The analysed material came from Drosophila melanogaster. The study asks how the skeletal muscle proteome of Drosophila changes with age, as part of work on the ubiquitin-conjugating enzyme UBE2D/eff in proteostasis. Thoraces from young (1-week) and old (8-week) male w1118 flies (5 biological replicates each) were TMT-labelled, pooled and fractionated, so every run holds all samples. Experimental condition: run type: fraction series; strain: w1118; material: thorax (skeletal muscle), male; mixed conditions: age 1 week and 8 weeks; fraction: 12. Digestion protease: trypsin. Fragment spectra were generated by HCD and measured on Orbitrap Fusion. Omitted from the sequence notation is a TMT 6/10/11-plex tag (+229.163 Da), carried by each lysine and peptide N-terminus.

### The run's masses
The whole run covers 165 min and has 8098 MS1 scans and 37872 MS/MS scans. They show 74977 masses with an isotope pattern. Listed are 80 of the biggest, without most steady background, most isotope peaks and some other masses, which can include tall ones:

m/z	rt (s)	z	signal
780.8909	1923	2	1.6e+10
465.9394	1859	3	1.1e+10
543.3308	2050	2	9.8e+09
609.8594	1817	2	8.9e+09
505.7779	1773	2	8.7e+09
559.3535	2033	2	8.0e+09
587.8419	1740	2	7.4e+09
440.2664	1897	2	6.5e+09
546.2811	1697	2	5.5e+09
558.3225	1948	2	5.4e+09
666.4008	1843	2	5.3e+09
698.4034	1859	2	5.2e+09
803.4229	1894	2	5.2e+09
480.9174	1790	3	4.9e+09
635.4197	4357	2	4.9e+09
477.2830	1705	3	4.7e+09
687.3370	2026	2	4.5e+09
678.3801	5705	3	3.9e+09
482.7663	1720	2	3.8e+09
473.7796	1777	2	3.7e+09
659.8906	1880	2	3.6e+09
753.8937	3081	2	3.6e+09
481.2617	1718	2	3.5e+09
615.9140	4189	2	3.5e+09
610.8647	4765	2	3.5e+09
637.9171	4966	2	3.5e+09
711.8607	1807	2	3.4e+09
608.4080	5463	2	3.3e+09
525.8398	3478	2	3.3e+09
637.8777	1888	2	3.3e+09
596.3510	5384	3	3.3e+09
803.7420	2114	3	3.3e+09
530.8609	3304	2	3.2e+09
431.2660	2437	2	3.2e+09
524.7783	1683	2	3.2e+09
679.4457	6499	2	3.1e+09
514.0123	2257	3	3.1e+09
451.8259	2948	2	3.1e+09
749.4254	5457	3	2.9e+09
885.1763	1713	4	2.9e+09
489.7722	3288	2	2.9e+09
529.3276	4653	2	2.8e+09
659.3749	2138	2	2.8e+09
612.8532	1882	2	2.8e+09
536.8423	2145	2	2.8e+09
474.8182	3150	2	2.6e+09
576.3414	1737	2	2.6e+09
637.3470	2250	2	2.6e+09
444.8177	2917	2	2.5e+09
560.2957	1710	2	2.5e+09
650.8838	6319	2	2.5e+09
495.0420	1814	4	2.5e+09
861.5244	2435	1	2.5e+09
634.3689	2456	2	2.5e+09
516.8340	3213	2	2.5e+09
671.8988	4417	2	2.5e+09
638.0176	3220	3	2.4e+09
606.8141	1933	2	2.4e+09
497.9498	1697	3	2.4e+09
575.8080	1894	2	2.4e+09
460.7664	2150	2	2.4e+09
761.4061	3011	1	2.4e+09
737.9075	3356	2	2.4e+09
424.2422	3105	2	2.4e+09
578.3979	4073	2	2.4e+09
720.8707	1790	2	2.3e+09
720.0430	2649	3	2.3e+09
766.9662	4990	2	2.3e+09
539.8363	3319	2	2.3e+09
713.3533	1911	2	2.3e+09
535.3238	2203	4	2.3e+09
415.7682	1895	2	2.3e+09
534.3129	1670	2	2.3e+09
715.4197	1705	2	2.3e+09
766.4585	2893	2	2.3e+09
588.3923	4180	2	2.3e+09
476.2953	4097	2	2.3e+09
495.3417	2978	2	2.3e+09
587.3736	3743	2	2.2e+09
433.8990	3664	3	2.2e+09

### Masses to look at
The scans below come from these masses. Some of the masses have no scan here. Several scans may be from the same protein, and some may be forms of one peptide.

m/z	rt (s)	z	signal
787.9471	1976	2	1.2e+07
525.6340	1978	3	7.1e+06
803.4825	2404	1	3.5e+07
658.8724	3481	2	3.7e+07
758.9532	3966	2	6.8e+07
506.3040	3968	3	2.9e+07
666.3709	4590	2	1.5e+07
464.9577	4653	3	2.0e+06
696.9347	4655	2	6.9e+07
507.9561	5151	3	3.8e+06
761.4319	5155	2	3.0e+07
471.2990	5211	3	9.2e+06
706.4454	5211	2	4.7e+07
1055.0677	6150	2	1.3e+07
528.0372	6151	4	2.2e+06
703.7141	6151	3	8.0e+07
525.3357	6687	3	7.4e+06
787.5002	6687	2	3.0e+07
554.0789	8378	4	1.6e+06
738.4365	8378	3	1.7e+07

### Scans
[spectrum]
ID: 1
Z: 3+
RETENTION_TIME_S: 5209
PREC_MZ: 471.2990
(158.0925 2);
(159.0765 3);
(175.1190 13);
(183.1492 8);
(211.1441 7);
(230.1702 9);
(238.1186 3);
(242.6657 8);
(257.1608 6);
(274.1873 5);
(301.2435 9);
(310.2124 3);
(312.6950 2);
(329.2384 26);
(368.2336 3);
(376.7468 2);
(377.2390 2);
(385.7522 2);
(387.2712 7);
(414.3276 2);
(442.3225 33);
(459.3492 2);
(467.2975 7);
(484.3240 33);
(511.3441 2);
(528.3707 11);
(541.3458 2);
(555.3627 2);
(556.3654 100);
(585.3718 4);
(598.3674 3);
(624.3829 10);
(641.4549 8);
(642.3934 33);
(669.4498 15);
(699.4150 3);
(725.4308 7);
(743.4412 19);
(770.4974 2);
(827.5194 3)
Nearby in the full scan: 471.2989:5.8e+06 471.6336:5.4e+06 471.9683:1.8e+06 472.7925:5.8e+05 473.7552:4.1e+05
Best hit: VLNITGTPIVR
Estimated confidence: 0.99
Protein: Serine/threonine protein phosphatase 2A regulatory subunit (PP2A-B'-RK, D2NUL2)
Peak labels:
158.0925: y(1)-NH3
159.0765: internal TG
175.1190: y(1)
183.1492: internal PI-CO
211.1441: internal PI
230.1702: intact tag
242.6657: y(4)^2
257.1608: y(2)-NH3
274.1873: y(2)
301.2435: a(1)
310.2124: internal PIV
312.6950: y(6)-H2O^2
329.2384: b(1)
387.2712: y(3)
414.3276: a(2)
442.3225: b(2)
467.2975: y(4)-NH3
484.3240: y(4)
528.3707: a(3)
556.3654: b(3)
585.3718: y(5)
624.3829: y(6)-H2O
641.4549: a(4)
642.3934: y(6)
669.4498: b(4)
725.4308: y(7)-H2O
743.4412: y(7)
770.4974: b(5)
827.5194: b(6)

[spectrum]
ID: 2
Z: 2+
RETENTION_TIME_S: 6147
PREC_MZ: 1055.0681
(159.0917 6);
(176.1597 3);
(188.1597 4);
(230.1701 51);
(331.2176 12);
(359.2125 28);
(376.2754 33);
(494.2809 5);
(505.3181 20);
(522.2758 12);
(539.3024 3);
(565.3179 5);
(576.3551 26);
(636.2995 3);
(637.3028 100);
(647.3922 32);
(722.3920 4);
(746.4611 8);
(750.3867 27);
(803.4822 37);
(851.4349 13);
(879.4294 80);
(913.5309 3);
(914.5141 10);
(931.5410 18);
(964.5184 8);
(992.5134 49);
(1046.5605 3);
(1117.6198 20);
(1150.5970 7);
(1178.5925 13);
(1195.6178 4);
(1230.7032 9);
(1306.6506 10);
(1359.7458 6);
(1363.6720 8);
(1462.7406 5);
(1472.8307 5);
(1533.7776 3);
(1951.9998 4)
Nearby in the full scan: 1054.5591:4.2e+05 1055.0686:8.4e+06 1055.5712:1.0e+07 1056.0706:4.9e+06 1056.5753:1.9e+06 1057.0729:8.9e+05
Best hit: EYDIELWQGVAAEK
Estimated confidence: 0.99
Protein: EG:22E5.5 protein (EG:22E5.5, Q7K7B5)
Peak labels:
159.0917: imm W
230.1701: intact tag
331.2176: a(1)
359.2125: b(1)
376.2754: y(1)
494.2809: a(2)
505.3181: y(2)
522.2758: b(2)
576.3551: y(3)
637.3028: b(3)
647.3922: y(4)
722.3920: a(4)
746.4611: y(5)
750.3867: b(4)
803.4822: y(6)
851.4349: a(5)
879.4294: b(5)
913.5309: y(7)-H2O
914.5141: y(7)-NH3
931.5410: y(7)
964.5184: a(6)
992.5134: b(6)
1046.5605: prec-NH3^2
1117.6198: y(8)
1150.5970: a(7)
1178.5925: b(7)
1230.7032: y(9)
1306.6506: b(8)
1359.7458: y(10)
1363.6720: b(9)
1462.7406: b(10)
1472.8307: y(11)
1533.7776: b(11)

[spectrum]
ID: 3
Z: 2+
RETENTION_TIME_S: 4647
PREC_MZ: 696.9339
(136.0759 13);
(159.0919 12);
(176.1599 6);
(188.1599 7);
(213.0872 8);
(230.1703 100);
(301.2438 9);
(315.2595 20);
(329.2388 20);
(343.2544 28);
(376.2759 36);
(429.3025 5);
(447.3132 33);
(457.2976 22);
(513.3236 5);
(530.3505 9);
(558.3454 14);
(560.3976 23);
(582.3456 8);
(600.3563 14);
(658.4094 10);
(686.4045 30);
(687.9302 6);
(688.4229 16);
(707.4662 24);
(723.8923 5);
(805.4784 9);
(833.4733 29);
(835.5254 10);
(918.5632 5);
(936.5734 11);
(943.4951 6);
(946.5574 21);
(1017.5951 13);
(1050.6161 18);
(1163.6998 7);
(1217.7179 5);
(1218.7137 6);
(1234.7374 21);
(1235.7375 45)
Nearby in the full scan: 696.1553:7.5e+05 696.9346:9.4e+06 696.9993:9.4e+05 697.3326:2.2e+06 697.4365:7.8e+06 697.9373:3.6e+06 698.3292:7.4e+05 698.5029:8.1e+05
Best hit: LNTQFLAK
Estimated confidence: 0.99
Protein: EG:22E5.5 protein (EG:22E5.5, Q7K7B5)
Peak labels:
230.1703: intact tag
315.2595: a(1)
343.2544: b(1)
376.2759: y(1)
429.3025: a(2)
447.3132: y(2)
457.2976: b(2)
530.3505: a(3)
558.3454: b(3)
560.3976: y(3)
658.4094: a(4)
686.4045: b(4)
687.9302: prec-H2O^2
688.4229: prec-NH3^2
707.4662: y(4)
805.4784: a(5)
833.4733: b(5)
835.5254: y(5)
918.5632: y(6)-H2O
936.5734: y(6)
946.5574: b(6)
1017.5951: b(7)
1050.6161: y(7)

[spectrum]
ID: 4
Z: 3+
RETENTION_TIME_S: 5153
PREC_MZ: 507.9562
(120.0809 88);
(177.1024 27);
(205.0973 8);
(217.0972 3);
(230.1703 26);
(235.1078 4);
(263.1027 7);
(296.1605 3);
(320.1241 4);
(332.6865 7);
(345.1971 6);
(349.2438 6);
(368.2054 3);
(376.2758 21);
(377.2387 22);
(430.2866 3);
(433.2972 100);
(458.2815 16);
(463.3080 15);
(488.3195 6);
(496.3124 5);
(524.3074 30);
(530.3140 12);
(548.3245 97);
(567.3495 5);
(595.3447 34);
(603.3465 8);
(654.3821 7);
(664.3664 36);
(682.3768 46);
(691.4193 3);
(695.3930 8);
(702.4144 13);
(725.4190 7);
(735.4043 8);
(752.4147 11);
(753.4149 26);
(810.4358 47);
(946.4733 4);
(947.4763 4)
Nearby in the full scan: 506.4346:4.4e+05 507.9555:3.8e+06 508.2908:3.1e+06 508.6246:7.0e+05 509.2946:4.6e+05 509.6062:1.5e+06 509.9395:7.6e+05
Best hit: DIPFEDLSK
Estimated confidence: 0.99
Protein: MIP16046p (Cip4-RB, D5SHU5)
Peak labels:
120.0809: imm F
230.1703: intact tag
345.1971: b(1)
376.2758: y(1)
430.2866: a(2)
458.2815: b(2)
463.3080: y(2)
691.4193: y(4)
946.4733: b(6)
947.4763: b(6)+i

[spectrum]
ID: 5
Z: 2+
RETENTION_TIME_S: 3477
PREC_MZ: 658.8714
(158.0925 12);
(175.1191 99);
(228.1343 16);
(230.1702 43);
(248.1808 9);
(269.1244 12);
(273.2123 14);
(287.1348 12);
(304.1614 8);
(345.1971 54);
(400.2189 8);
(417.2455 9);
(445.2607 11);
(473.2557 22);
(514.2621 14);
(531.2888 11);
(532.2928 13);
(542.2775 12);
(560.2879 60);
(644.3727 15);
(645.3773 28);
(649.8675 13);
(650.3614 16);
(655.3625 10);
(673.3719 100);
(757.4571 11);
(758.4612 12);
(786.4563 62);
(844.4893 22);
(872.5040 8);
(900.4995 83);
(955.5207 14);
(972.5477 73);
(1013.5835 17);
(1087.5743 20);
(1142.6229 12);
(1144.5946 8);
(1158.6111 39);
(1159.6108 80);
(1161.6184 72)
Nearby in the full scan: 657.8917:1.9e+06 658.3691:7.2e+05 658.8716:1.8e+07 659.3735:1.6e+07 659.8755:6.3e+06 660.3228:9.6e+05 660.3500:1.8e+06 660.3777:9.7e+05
Best hit: DQSLLNLER
Estimated confidence: 0.99
Protein: Microsomal triacylglycerol transfer protein (Mtp, Q9VIH3)
Peak labels:
158.0925: y(1)-NH3
175.1191: y(1)
228.1343: internal LN
230.1702: intact tag
287.1348: y(2)-NH3
304.1614: y(2)
345.1971: b(1)
400.2189: y(3)-NH3
417.2455: y(3)
445.2607: a(2)
473.2557: b(2)
514.2621: y(4)-NH3
531.2888: y(4)
532.2928: a(3)
542.2775: b(3)-H2O
560.2879: b(3)
644.3727: y(5)
645.3773: a(4)
649.8675: prec-H2O^2
650.3614: prec-NH3^2
655.3625: b(4)-H2O
673.3719: b(4)
757.4571: y(6)
758.4612: a(5)
786.4563: b(5)
844.4893: y(7)
872.5040: a(6)
900.4995: b(6)
955.5207: y(8)-NH3
972.5477: y(8)
1013.5835: b(7)
1142.6229: b(8)

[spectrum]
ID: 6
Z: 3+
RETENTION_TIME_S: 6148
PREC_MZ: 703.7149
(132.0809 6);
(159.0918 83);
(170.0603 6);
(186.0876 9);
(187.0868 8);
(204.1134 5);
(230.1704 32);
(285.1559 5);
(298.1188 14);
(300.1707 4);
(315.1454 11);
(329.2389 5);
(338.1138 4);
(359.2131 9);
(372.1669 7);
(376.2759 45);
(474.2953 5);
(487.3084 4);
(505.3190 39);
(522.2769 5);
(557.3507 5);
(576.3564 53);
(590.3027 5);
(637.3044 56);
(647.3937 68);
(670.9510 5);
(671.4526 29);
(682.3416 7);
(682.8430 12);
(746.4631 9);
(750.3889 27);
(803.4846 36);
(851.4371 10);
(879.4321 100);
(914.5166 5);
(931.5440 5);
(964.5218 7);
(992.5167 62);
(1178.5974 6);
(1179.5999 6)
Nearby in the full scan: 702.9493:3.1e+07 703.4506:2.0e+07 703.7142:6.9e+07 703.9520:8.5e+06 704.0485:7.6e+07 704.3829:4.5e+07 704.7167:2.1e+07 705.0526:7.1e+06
Same neutral mass as scan 2, in a different charge state and at about the same time. Shared peaks include that scan's b(7), y(1), y(2), y(3), y(4), y(5), y(6) and y(7).
Best hit: EYDIELWQGVAAEK
Estimated confidence: 0.99
Protein: EG:22E5.5 protein (EG:22E5.5, Q7K7B5)
Peak labels:
159.0918: imm W
186.0876: internal QG
230.1704: intact tag
285.1559: internal QGV
300.1707: internal LW
315.1454: internal WQ
359.2131: b(1)
372.1669: internal WQG
376.2759: y(1)
487.3084: y(2)-H2O
505.3190: y(2)
522.2769: b(2)
576.3564: y(3)
637.3044: b(3)
647.3937: y(4)
746.4631: y(5)
750.3889: b(4)
803.4846: y(6)
851.4371: a(5)
879.4321: b(5)
914.5166: y(7)-NH3
931.5440: y(7)
964.5218: a(6)
992.5167: b(6)
1178.5974: b(7)
1179.5999: b(7)+i

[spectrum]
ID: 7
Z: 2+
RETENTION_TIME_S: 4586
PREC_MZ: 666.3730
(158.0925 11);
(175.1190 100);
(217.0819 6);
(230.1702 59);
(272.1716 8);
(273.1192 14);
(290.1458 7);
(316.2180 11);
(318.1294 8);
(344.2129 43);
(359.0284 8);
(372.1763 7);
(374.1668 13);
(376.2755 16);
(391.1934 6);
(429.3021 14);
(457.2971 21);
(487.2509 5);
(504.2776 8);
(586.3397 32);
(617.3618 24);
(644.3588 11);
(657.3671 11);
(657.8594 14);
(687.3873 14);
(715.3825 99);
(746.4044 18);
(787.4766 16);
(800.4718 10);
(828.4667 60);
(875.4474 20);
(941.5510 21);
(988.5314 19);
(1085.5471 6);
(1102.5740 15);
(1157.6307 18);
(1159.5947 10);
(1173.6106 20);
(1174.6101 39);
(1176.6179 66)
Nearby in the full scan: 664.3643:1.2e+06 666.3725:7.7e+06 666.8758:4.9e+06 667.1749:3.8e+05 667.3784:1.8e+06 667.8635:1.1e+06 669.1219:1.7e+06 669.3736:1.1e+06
Best hit: NIEEILTDR
Estimated confidence: 0.99
Protein: Receptor expression enhancing protein A, isoform I (ReepA, A0A0B4JCU3)
Peak labels:
158.0925: y(1)-NH3
175.1190: y(1)
217.0819: internal TD
230.1702: intact tag
273.1192: y(2)-NH3
290.1458: y(2)
316.2180: a(1)
344.2129: b(1)
372.1763: internal IEE
374.1668: y(3)-NH3
391.1934: y(3)
429.3021: a(2)
457.2971: b(2)
487.2509: y(4)-NH3
504.2776: y(4)
586.3397: b(3)
617.3618: y(5)
657.3671: prec-H2O^2
657.8594: prec-NH3^2
687.3873: a(4)
715.3825: b(4)
746.4044: y(6)
800.4718: a(5)
828.4667: b(5)
875.4474: y(7)
941.5510: b(6)
988.5314: y(8)
1157.6307: b(8)

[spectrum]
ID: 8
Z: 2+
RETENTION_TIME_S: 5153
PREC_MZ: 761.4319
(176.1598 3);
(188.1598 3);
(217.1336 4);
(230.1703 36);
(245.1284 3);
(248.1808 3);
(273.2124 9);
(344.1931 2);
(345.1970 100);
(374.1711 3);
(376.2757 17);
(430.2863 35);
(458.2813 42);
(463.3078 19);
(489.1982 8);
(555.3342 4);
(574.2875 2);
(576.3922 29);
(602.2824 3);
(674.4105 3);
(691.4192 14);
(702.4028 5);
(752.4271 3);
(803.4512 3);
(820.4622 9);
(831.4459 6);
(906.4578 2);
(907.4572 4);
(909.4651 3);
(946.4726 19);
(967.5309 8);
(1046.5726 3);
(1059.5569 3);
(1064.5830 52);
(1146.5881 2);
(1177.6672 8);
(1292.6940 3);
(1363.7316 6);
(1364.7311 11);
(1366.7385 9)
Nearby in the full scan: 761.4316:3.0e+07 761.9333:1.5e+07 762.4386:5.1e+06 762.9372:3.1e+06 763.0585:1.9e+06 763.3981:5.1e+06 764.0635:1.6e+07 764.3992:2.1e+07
Same neutral mass as scan 4, in a different charge state and at about the same time. The peaks in common include that scan's b(1), b(2), b(6), y(1), y(2) and y(4).
Best hit: DIPFEDLSK
Estimated confidence: 0.99
Protein: MIP16046p (Cip4-RB, D5SHU5)
Peak labels:
217.1336: internal PF-CO
230.1703: intact tag
245.1284: internal PF
345.1970: b(1)
374.1711: internal PFE
376.2757: y(1)
430.2863: a(2)
458.2813: b(2)
463.3078: y(2)
489.1982: internal PFED
555.3342: b(3)
576.3922: y(3)
602.2824: internal PFEDL
674.4105: a(4)
691.4192: y(4)
702.4028: b(4)
752.4271: prec-H2O^2
803.4512: a(5)
820.4622: y(5)
831.4459: b(5)
946.4726: b(6)
967.5309: y(6)
1046.5726: y(7)-H2O
1059.5569: b(7)
1064.5830: y(7)
1146.5881: b(8)
1177.6672: y(8)

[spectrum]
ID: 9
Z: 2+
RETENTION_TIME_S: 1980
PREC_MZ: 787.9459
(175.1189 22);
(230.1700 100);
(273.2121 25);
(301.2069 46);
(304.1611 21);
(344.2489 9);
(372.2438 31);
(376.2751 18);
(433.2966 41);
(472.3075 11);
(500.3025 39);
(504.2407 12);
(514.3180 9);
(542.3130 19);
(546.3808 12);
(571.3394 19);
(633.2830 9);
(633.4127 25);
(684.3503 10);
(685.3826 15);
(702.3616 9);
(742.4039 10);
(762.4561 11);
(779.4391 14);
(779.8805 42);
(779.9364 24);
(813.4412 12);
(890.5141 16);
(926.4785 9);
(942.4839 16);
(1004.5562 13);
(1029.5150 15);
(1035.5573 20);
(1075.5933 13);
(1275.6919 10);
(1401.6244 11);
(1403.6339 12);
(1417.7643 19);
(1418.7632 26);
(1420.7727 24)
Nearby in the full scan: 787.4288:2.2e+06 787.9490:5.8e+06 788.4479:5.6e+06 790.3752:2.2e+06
Best hit: AAQANGAESIGK
Estimated confidence: 0.99
Protein: Tyrosine-protein phosphatase non-receptor type 61F (Ptp61F, Q9W0G1)
Peak labels:
230.1700: intact tag
273.2121: a(1)
301.2069: b(1)
344.2489: a(2)
372.2438: b(2)
376.2751: y(1)
433.2966: y(2)
472.3075: a(3)
500.3025: b(3)
546.3808: y(3)
571.3394: b(4)
633.4127: y(4)
685.3826: b(5)
742.4039: b(6)
762.4561: y(5)
779.4391: prec-NH3^2
779.9364: prec-NH3^2+i
813.4412: b(7)
890.5141: y(7)
942.4839: b(8)
1004.5562: y(8)
1029.5150: b(9)
1075.5933: y(9)

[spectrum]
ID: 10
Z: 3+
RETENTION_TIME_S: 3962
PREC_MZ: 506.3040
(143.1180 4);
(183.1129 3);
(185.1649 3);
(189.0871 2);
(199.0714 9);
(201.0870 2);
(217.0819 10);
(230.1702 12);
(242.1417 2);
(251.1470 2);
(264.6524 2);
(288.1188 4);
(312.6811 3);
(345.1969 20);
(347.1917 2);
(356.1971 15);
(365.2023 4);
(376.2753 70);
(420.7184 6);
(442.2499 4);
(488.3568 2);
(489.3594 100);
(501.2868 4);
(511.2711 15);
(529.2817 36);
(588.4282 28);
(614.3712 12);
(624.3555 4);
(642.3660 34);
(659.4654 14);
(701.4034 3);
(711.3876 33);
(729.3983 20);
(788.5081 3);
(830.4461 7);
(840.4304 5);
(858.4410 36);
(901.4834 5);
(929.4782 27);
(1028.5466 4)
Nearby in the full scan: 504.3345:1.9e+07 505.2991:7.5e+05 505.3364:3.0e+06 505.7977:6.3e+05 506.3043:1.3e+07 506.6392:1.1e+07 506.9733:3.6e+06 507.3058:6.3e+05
Best hit: DPSLSEAVIK
Estimated confidence: 0.99
Protein: Serine/threonine protein phosphatase 2A regulatory subunit (PP2A-B'-RK, D2NUL2)
Peak labels:
189.0871: internal SE-CO
199.0714: internal SE-H2O
201.0870: internal EA
217.0819: internal SE
230.1702: intact tag
288.1188: internal SEA
345.1969: b(1)
376.2753: y(1)
442.2499: b(2)
489.3594: y(2)
501.2868: a(3)
511.2711: b(3)-H2O
529.2817: b(3)
588.4282: y(3)
614.3712: a(4)
624.3555: b(4)-H2O
642.3660: b(4)
659.4654: y(4)
701.4034: a(5)
711.3876: b(5)-H2O
729.3983: b(5)
788.5081: y(5)
830.4461: a(6)
840.4304: b(6)-H2O
858.4410: b(6)
901.4834: a(7)
929.4782: b(7)
1028.5466: b(8)

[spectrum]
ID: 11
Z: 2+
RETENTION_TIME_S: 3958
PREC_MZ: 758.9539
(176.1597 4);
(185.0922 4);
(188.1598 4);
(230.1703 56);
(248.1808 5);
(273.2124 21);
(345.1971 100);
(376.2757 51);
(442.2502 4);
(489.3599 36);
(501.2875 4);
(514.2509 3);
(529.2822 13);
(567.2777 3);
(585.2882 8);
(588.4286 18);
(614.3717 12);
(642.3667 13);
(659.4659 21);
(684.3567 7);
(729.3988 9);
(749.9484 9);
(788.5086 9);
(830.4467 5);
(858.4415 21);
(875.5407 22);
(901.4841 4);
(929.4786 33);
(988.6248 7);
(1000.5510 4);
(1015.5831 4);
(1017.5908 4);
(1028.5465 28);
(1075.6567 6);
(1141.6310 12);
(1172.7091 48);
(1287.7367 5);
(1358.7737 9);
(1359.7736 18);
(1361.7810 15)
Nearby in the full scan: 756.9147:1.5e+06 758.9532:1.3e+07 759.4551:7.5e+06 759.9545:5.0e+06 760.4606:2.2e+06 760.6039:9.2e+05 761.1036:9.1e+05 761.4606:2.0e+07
The same neutral mass as scan 10, in a different charge state and at about the same time. Shared peaks include that scan's b(6), b(7), b(8), y(1), y(2), y(3), y(4) and y(5).
Best hit: DPSLSEAVIK
Estimated confidence: 0.99
Protein: Serine/threonine protein phosphatase 2A regulatory subunit (PP2A-B'-RK, D2NUL2)
Peak labels:
185.0922: internal PS
230.1703: intact tag
345.1971: b(1)
376.2757: y(1)
442.2502: b(2)
489.3599: y(2)
501.2875: a(3)
514.2509: internal PSLSE
529.2822: b(3)
585.2882: internal PSLSEA
588.4286: y(3)
614.3717: a(4)
642.3667: b(4)
659.4659: y(4)
729.3988: b(5)
749.9484: prec-H2O^2
788.5086: y(5)
830.4467: a(6)
858.4415: b(6)
875.5407: y(6)
901.4841: a(7)
929.4786: b(7)
988.6248: y(7)
1000.5510: a(8)
1028.5465: b(8)
1075.6567: y(8)
1141.6310: b(9)
1172.7091: y(9)

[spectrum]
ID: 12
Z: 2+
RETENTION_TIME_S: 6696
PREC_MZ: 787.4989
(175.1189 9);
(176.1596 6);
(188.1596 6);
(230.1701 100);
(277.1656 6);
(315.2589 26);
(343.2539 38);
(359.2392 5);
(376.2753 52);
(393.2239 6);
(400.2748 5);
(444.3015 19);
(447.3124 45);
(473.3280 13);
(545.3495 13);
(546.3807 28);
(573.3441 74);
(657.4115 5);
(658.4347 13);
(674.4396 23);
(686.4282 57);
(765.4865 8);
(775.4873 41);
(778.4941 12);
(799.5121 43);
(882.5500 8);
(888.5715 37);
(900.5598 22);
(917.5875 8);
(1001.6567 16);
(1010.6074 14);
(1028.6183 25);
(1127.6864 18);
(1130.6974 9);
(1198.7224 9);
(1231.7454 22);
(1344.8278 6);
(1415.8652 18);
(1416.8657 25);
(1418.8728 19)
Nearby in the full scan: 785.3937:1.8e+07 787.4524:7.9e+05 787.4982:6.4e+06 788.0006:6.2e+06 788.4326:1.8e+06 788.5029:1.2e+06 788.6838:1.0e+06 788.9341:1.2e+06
Best hit: LTEILTQVAK
Estimated confidence: 0.99
Protein: Exportin-2 (Cse1, Q9XZU1)
Peak labels:
230.1701: intact tag
315.2589: a(1)
343.2539: b(1)
376.2753: y(1)
444.3015: b(2)
447.3124: y(2)
545.3495: a(3)
546.3807: y(3)
573.3441: b(3)
657.4115: y(4)-NH3
658.4347: a(4)
674.4396: y(4)
686.4282: b(4)
775.4873: y(5)
778.4941: prec-H2O^2
799.5121: b(5)
882.5500: b(6)-H2O
888.5715: y(6)
900.5598: b(6)
1001.6567: y(7)
1010.6074: b(7)-H2O
1028.6183: b(7)
1127.6864: b(8)
1130.6974: y(8)
1198.7224: b(9)
1231.7454: y(9)

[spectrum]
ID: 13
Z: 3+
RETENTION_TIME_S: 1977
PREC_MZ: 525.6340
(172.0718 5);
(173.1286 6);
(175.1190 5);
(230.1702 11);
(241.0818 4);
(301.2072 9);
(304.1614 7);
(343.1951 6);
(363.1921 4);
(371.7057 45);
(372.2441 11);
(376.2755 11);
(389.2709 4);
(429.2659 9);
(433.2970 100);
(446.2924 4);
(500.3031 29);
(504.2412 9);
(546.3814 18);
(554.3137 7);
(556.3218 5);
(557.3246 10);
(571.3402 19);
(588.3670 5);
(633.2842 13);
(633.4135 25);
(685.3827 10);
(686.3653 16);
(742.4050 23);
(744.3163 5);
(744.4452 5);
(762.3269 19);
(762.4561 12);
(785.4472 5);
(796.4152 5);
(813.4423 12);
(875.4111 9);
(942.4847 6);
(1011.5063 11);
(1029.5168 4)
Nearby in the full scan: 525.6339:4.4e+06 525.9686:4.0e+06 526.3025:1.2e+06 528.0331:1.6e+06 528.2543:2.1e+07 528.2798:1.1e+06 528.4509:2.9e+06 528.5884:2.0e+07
Same neutral mass as scan 9, at another charge and at about the same time. The peaks in common include that scan's b(7), b(8), b(9), y(1), y(2), y(3), y(4) and y(5).
Best hit: AAQANGAESIGK
Estimated confidence: 0.99
Protein: Tyrosine-protein phosphatase non-receptor type 61F (Ptp61F, Q9W0G1)
Peak labels:
172.0718: internal NG
230.1702: intact tag
301.2072: b(1)
372.2441: b(2)
376.2755: y(1)
433.2970: y(2)
500.3031: b(3)
546.3814: y(3)
554.3137: b(4)-NH3
571.3402: b(4)
633.4135: y(4)
685.3827: b(5)
742.4050: b(6)
744.4452: y(5)-H2O
762.4561: y(5)
785.4472: a(7)
796.4152: b(7)-NH3
813.4423: b(7)
942.4847: b(8)
1011.5063: b(9)-H2O
1029.5168: b(9)

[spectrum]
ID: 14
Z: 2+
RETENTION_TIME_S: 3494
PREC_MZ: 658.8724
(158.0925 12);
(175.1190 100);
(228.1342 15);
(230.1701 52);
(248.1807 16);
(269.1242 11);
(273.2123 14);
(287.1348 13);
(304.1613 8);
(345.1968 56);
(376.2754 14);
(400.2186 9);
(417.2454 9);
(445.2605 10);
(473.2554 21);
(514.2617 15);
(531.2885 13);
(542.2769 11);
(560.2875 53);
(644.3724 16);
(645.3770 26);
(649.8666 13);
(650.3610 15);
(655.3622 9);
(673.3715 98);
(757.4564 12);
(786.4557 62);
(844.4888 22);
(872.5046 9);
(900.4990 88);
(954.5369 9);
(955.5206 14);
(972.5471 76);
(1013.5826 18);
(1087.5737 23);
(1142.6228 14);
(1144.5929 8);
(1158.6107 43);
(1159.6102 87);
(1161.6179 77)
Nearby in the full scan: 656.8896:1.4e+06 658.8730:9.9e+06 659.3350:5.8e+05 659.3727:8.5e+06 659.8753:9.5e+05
Same precursor as scan 5 and at about the same time. The peaks in common include scan 5's y(1), y(2), y(3), y(4), y(5), y(6), y(7) and y(8).
Best hit: DQSLLNLER
Estimated confidence: 0.99
Protein: Microsomal triacylglycerol transfer protein (Mtp, Q9VIH3)
Peak labels:
158.0925: y(1)-NH3
175.1190: y(1)
228.1342: internal LN
230.1701: intact tag
287.1348: y(2)-NH3
304.1613: y(2)
345.1968: b(1)
400.2186: y(3)-NH3
417.2454: y(3)
445.2605: a(2)
473.2554: b(2)
514.2617: y(4)-NH3
531.2885: y(4)
542.2769: b(3)-H2O
560.2875: b(3)
644.3724: y(5)
645.3770: a(4)
649.8666: prec-H2O^2
650.3610: prec-NH3^2
655.3622: b(4)-H2O
673.3715: b(4)
757.4564: y(6)
786.4557: b(5)
844.4888: y(7)
872.5046: a(6)
900.4990: b(6)
954.5369: y(8)-H2O
955.5206: y(8)-NH3
972.5471: y(8)
1013.5826: b(7)
1142.6228: b(8)

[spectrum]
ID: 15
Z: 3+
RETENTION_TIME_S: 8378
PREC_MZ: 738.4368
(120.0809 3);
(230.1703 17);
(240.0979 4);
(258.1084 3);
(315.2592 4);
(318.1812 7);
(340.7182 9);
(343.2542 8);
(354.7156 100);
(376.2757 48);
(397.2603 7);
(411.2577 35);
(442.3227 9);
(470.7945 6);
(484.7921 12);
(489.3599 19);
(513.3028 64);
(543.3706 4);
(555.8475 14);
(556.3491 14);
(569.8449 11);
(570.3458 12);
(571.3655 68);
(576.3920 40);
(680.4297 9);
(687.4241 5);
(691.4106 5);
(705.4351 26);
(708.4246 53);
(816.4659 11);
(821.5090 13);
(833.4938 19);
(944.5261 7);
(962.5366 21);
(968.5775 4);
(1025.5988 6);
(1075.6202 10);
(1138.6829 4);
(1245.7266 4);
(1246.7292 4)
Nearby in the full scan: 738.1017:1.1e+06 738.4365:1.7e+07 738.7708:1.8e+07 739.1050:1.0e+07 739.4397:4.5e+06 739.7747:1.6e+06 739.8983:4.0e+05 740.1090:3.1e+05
Best hit: IVEHLFGLLEQESIK
Estimated confidence: 0.99
Protein: Microsomal triacylglycerol transfer protein (Mtp, Q9VIH3)
Peak labels:
120.0809: imm F
230.1703: intact tag
240.0979: internal EQ-H2O
258.1084: internal EQ
315.2592: a(1)
318.1812: internal LFG
343.2542: b(1)
354.7156: b(4)^2
376.2757: y(1)
411.2577: b(5)^2
442.3227: b(2)
484.7921: b(6)^2
489.3599: y(2)
513.3028: b(7)^2
543.3706: a(3)
569.8449: b(8)^2
570.3458: b(8)^2+i
571.3655: b(3)
576.3920: y(3)
680.4297: a(4)
687.4241: y(4)-H2O
705.4351: y(4)
708.4246: b(4)
816.4659: y(5)-NH3
821.5090: b(5)
833.4938: y(5)
944.5261: y(6)-H2O
962.5366: y(6)
968.5775: b(6)
1025.5988: b(7)
1075.6202: y(7)
1138.6829: b(8)
1245.7266: y(9)
1246.7292: y(9)+i

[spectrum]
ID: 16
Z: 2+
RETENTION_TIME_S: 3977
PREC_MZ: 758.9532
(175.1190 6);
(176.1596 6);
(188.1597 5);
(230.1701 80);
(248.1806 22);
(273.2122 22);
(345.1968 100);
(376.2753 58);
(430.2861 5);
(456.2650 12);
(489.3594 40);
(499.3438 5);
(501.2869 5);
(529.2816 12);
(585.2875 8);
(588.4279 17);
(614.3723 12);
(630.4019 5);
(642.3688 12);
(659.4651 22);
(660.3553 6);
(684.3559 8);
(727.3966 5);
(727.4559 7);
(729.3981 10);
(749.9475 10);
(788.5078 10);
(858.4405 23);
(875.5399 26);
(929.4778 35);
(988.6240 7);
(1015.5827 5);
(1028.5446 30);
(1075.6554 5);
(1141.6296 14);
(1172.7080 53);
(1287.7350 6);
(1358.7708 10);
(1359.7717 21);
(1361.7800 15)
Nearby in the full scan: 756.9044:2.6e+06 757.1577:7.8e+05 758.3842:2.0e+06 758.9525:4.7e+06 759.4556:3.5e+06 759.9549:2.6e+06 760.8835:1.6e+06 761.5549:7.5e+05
The same precursor as scan 11 and at about the same time. Shared peaks include that scan's y(2), y(3), y(4), y(5), y(6), y(7), y(8) and y(9).
Best hit: DPSLSEAVIK
Estimated confidence: 0.99
Protein: Serine/threonine protein phosphatase 2A regulatory subunit (PP2A-B'-RK, D2NUL2)
Peak labels:
230.1701: intact tag
345.1968: b(1)
376.2753: y(1)
489.3594: y(2)
501.2869: a(3)
529.2816: b(3)
585.2875: internal PSLSEA
588.4279: y(3)
614.3723: a(4)
642.3688: b(4)
659.4651: y(4)
729.3981: b(5)
749.9475: prec-H2O^2
788.5078: y(5)
858.4405: b(6)
875.5399: y(6)
929.4778: b(7)
988.6240: y(7)
1028.5446: b(8)
1075.6554: y(8)
1141.6296: b(9)
1172.7080: y(9)

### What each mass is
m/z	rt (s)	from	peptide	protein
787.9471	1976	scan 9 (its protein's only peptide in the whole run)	AAQANGAESIGK	Ptp61F (rests on one peptide)
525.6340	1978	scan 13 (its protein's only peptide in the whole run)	AAQANGAESIGK	Ptp61F (rests on one peptide)
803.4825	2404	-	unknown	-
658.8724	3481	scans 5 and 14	DQSLLNLER	Mtp
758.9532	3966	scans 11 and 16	DPSLSEAVIK	PP2A-B'-RK
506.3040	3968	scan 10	DPSLSEAVIK	PP2A-B'-RK
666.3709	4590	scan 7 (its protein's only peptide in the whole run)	NIEEILTDR	ReepA (rests on one peptide)
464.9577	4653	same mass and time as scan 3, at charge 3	LNTQFLAK	EG:22E5.5
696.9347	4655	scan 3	LNTQFLAK	EG:22E5.5
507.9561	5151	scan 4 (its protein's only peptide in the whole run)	DIPFEDLSK	Cip4-RB (rests on one peptide)
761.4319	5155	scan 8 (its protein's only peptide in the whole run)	DIPFEDLSK	Cip4-RB (rests on one peptide)
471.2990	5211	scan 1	VLNITGTPIVR	PP2A-B'-RK
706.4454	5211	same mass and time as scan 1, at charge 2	VLNITGTPIVR	PP2A-B'-RK
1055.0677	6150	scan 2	EYDIELWQGVAAEK	EG:22E5.5
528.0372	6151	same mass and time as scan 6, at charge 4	EYDIELWQGVAAEK	EG:22E5.5
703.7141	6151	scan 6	EYDIELWQGVAAEK	EG:22E5.5
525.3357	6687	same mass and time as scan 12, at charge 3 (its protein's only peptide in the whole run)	LTEILTQVAK	Cse1 (rests on one peptide)
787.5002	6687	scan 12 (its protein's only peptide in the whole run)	LTEILTQVAK	Cse1 (rests on one peptide)
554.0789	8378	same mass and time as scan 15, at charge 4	IVEHLFGLLEQESIK	Mtp
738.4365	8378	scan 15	IVEHLFGLLEQESIK	Mtp

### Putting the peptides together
- Scans 1, 10, 11 and 16: 2 peptides of Serine/threonine protein phosphatase 2A regulatory subunit (PP2A-B'-RK, D2NUL2). These scans cover residues 153-163 and 435-444 of its 656 residues.
- Scans 2, 3 and 6: 2 peptides of EG:22E5.5 protein (EG:22E5.5, Q7K7B5). These scans cover residues 316-329 and 490-497 of its 665 residues.
- Scans 5, 14 and 15: 2 peptides of Microsomal triacylglycerol transfer protein (Mtp, Q9VIH3). These scans cover residues 125-133 and 395-409 of its 886 residues.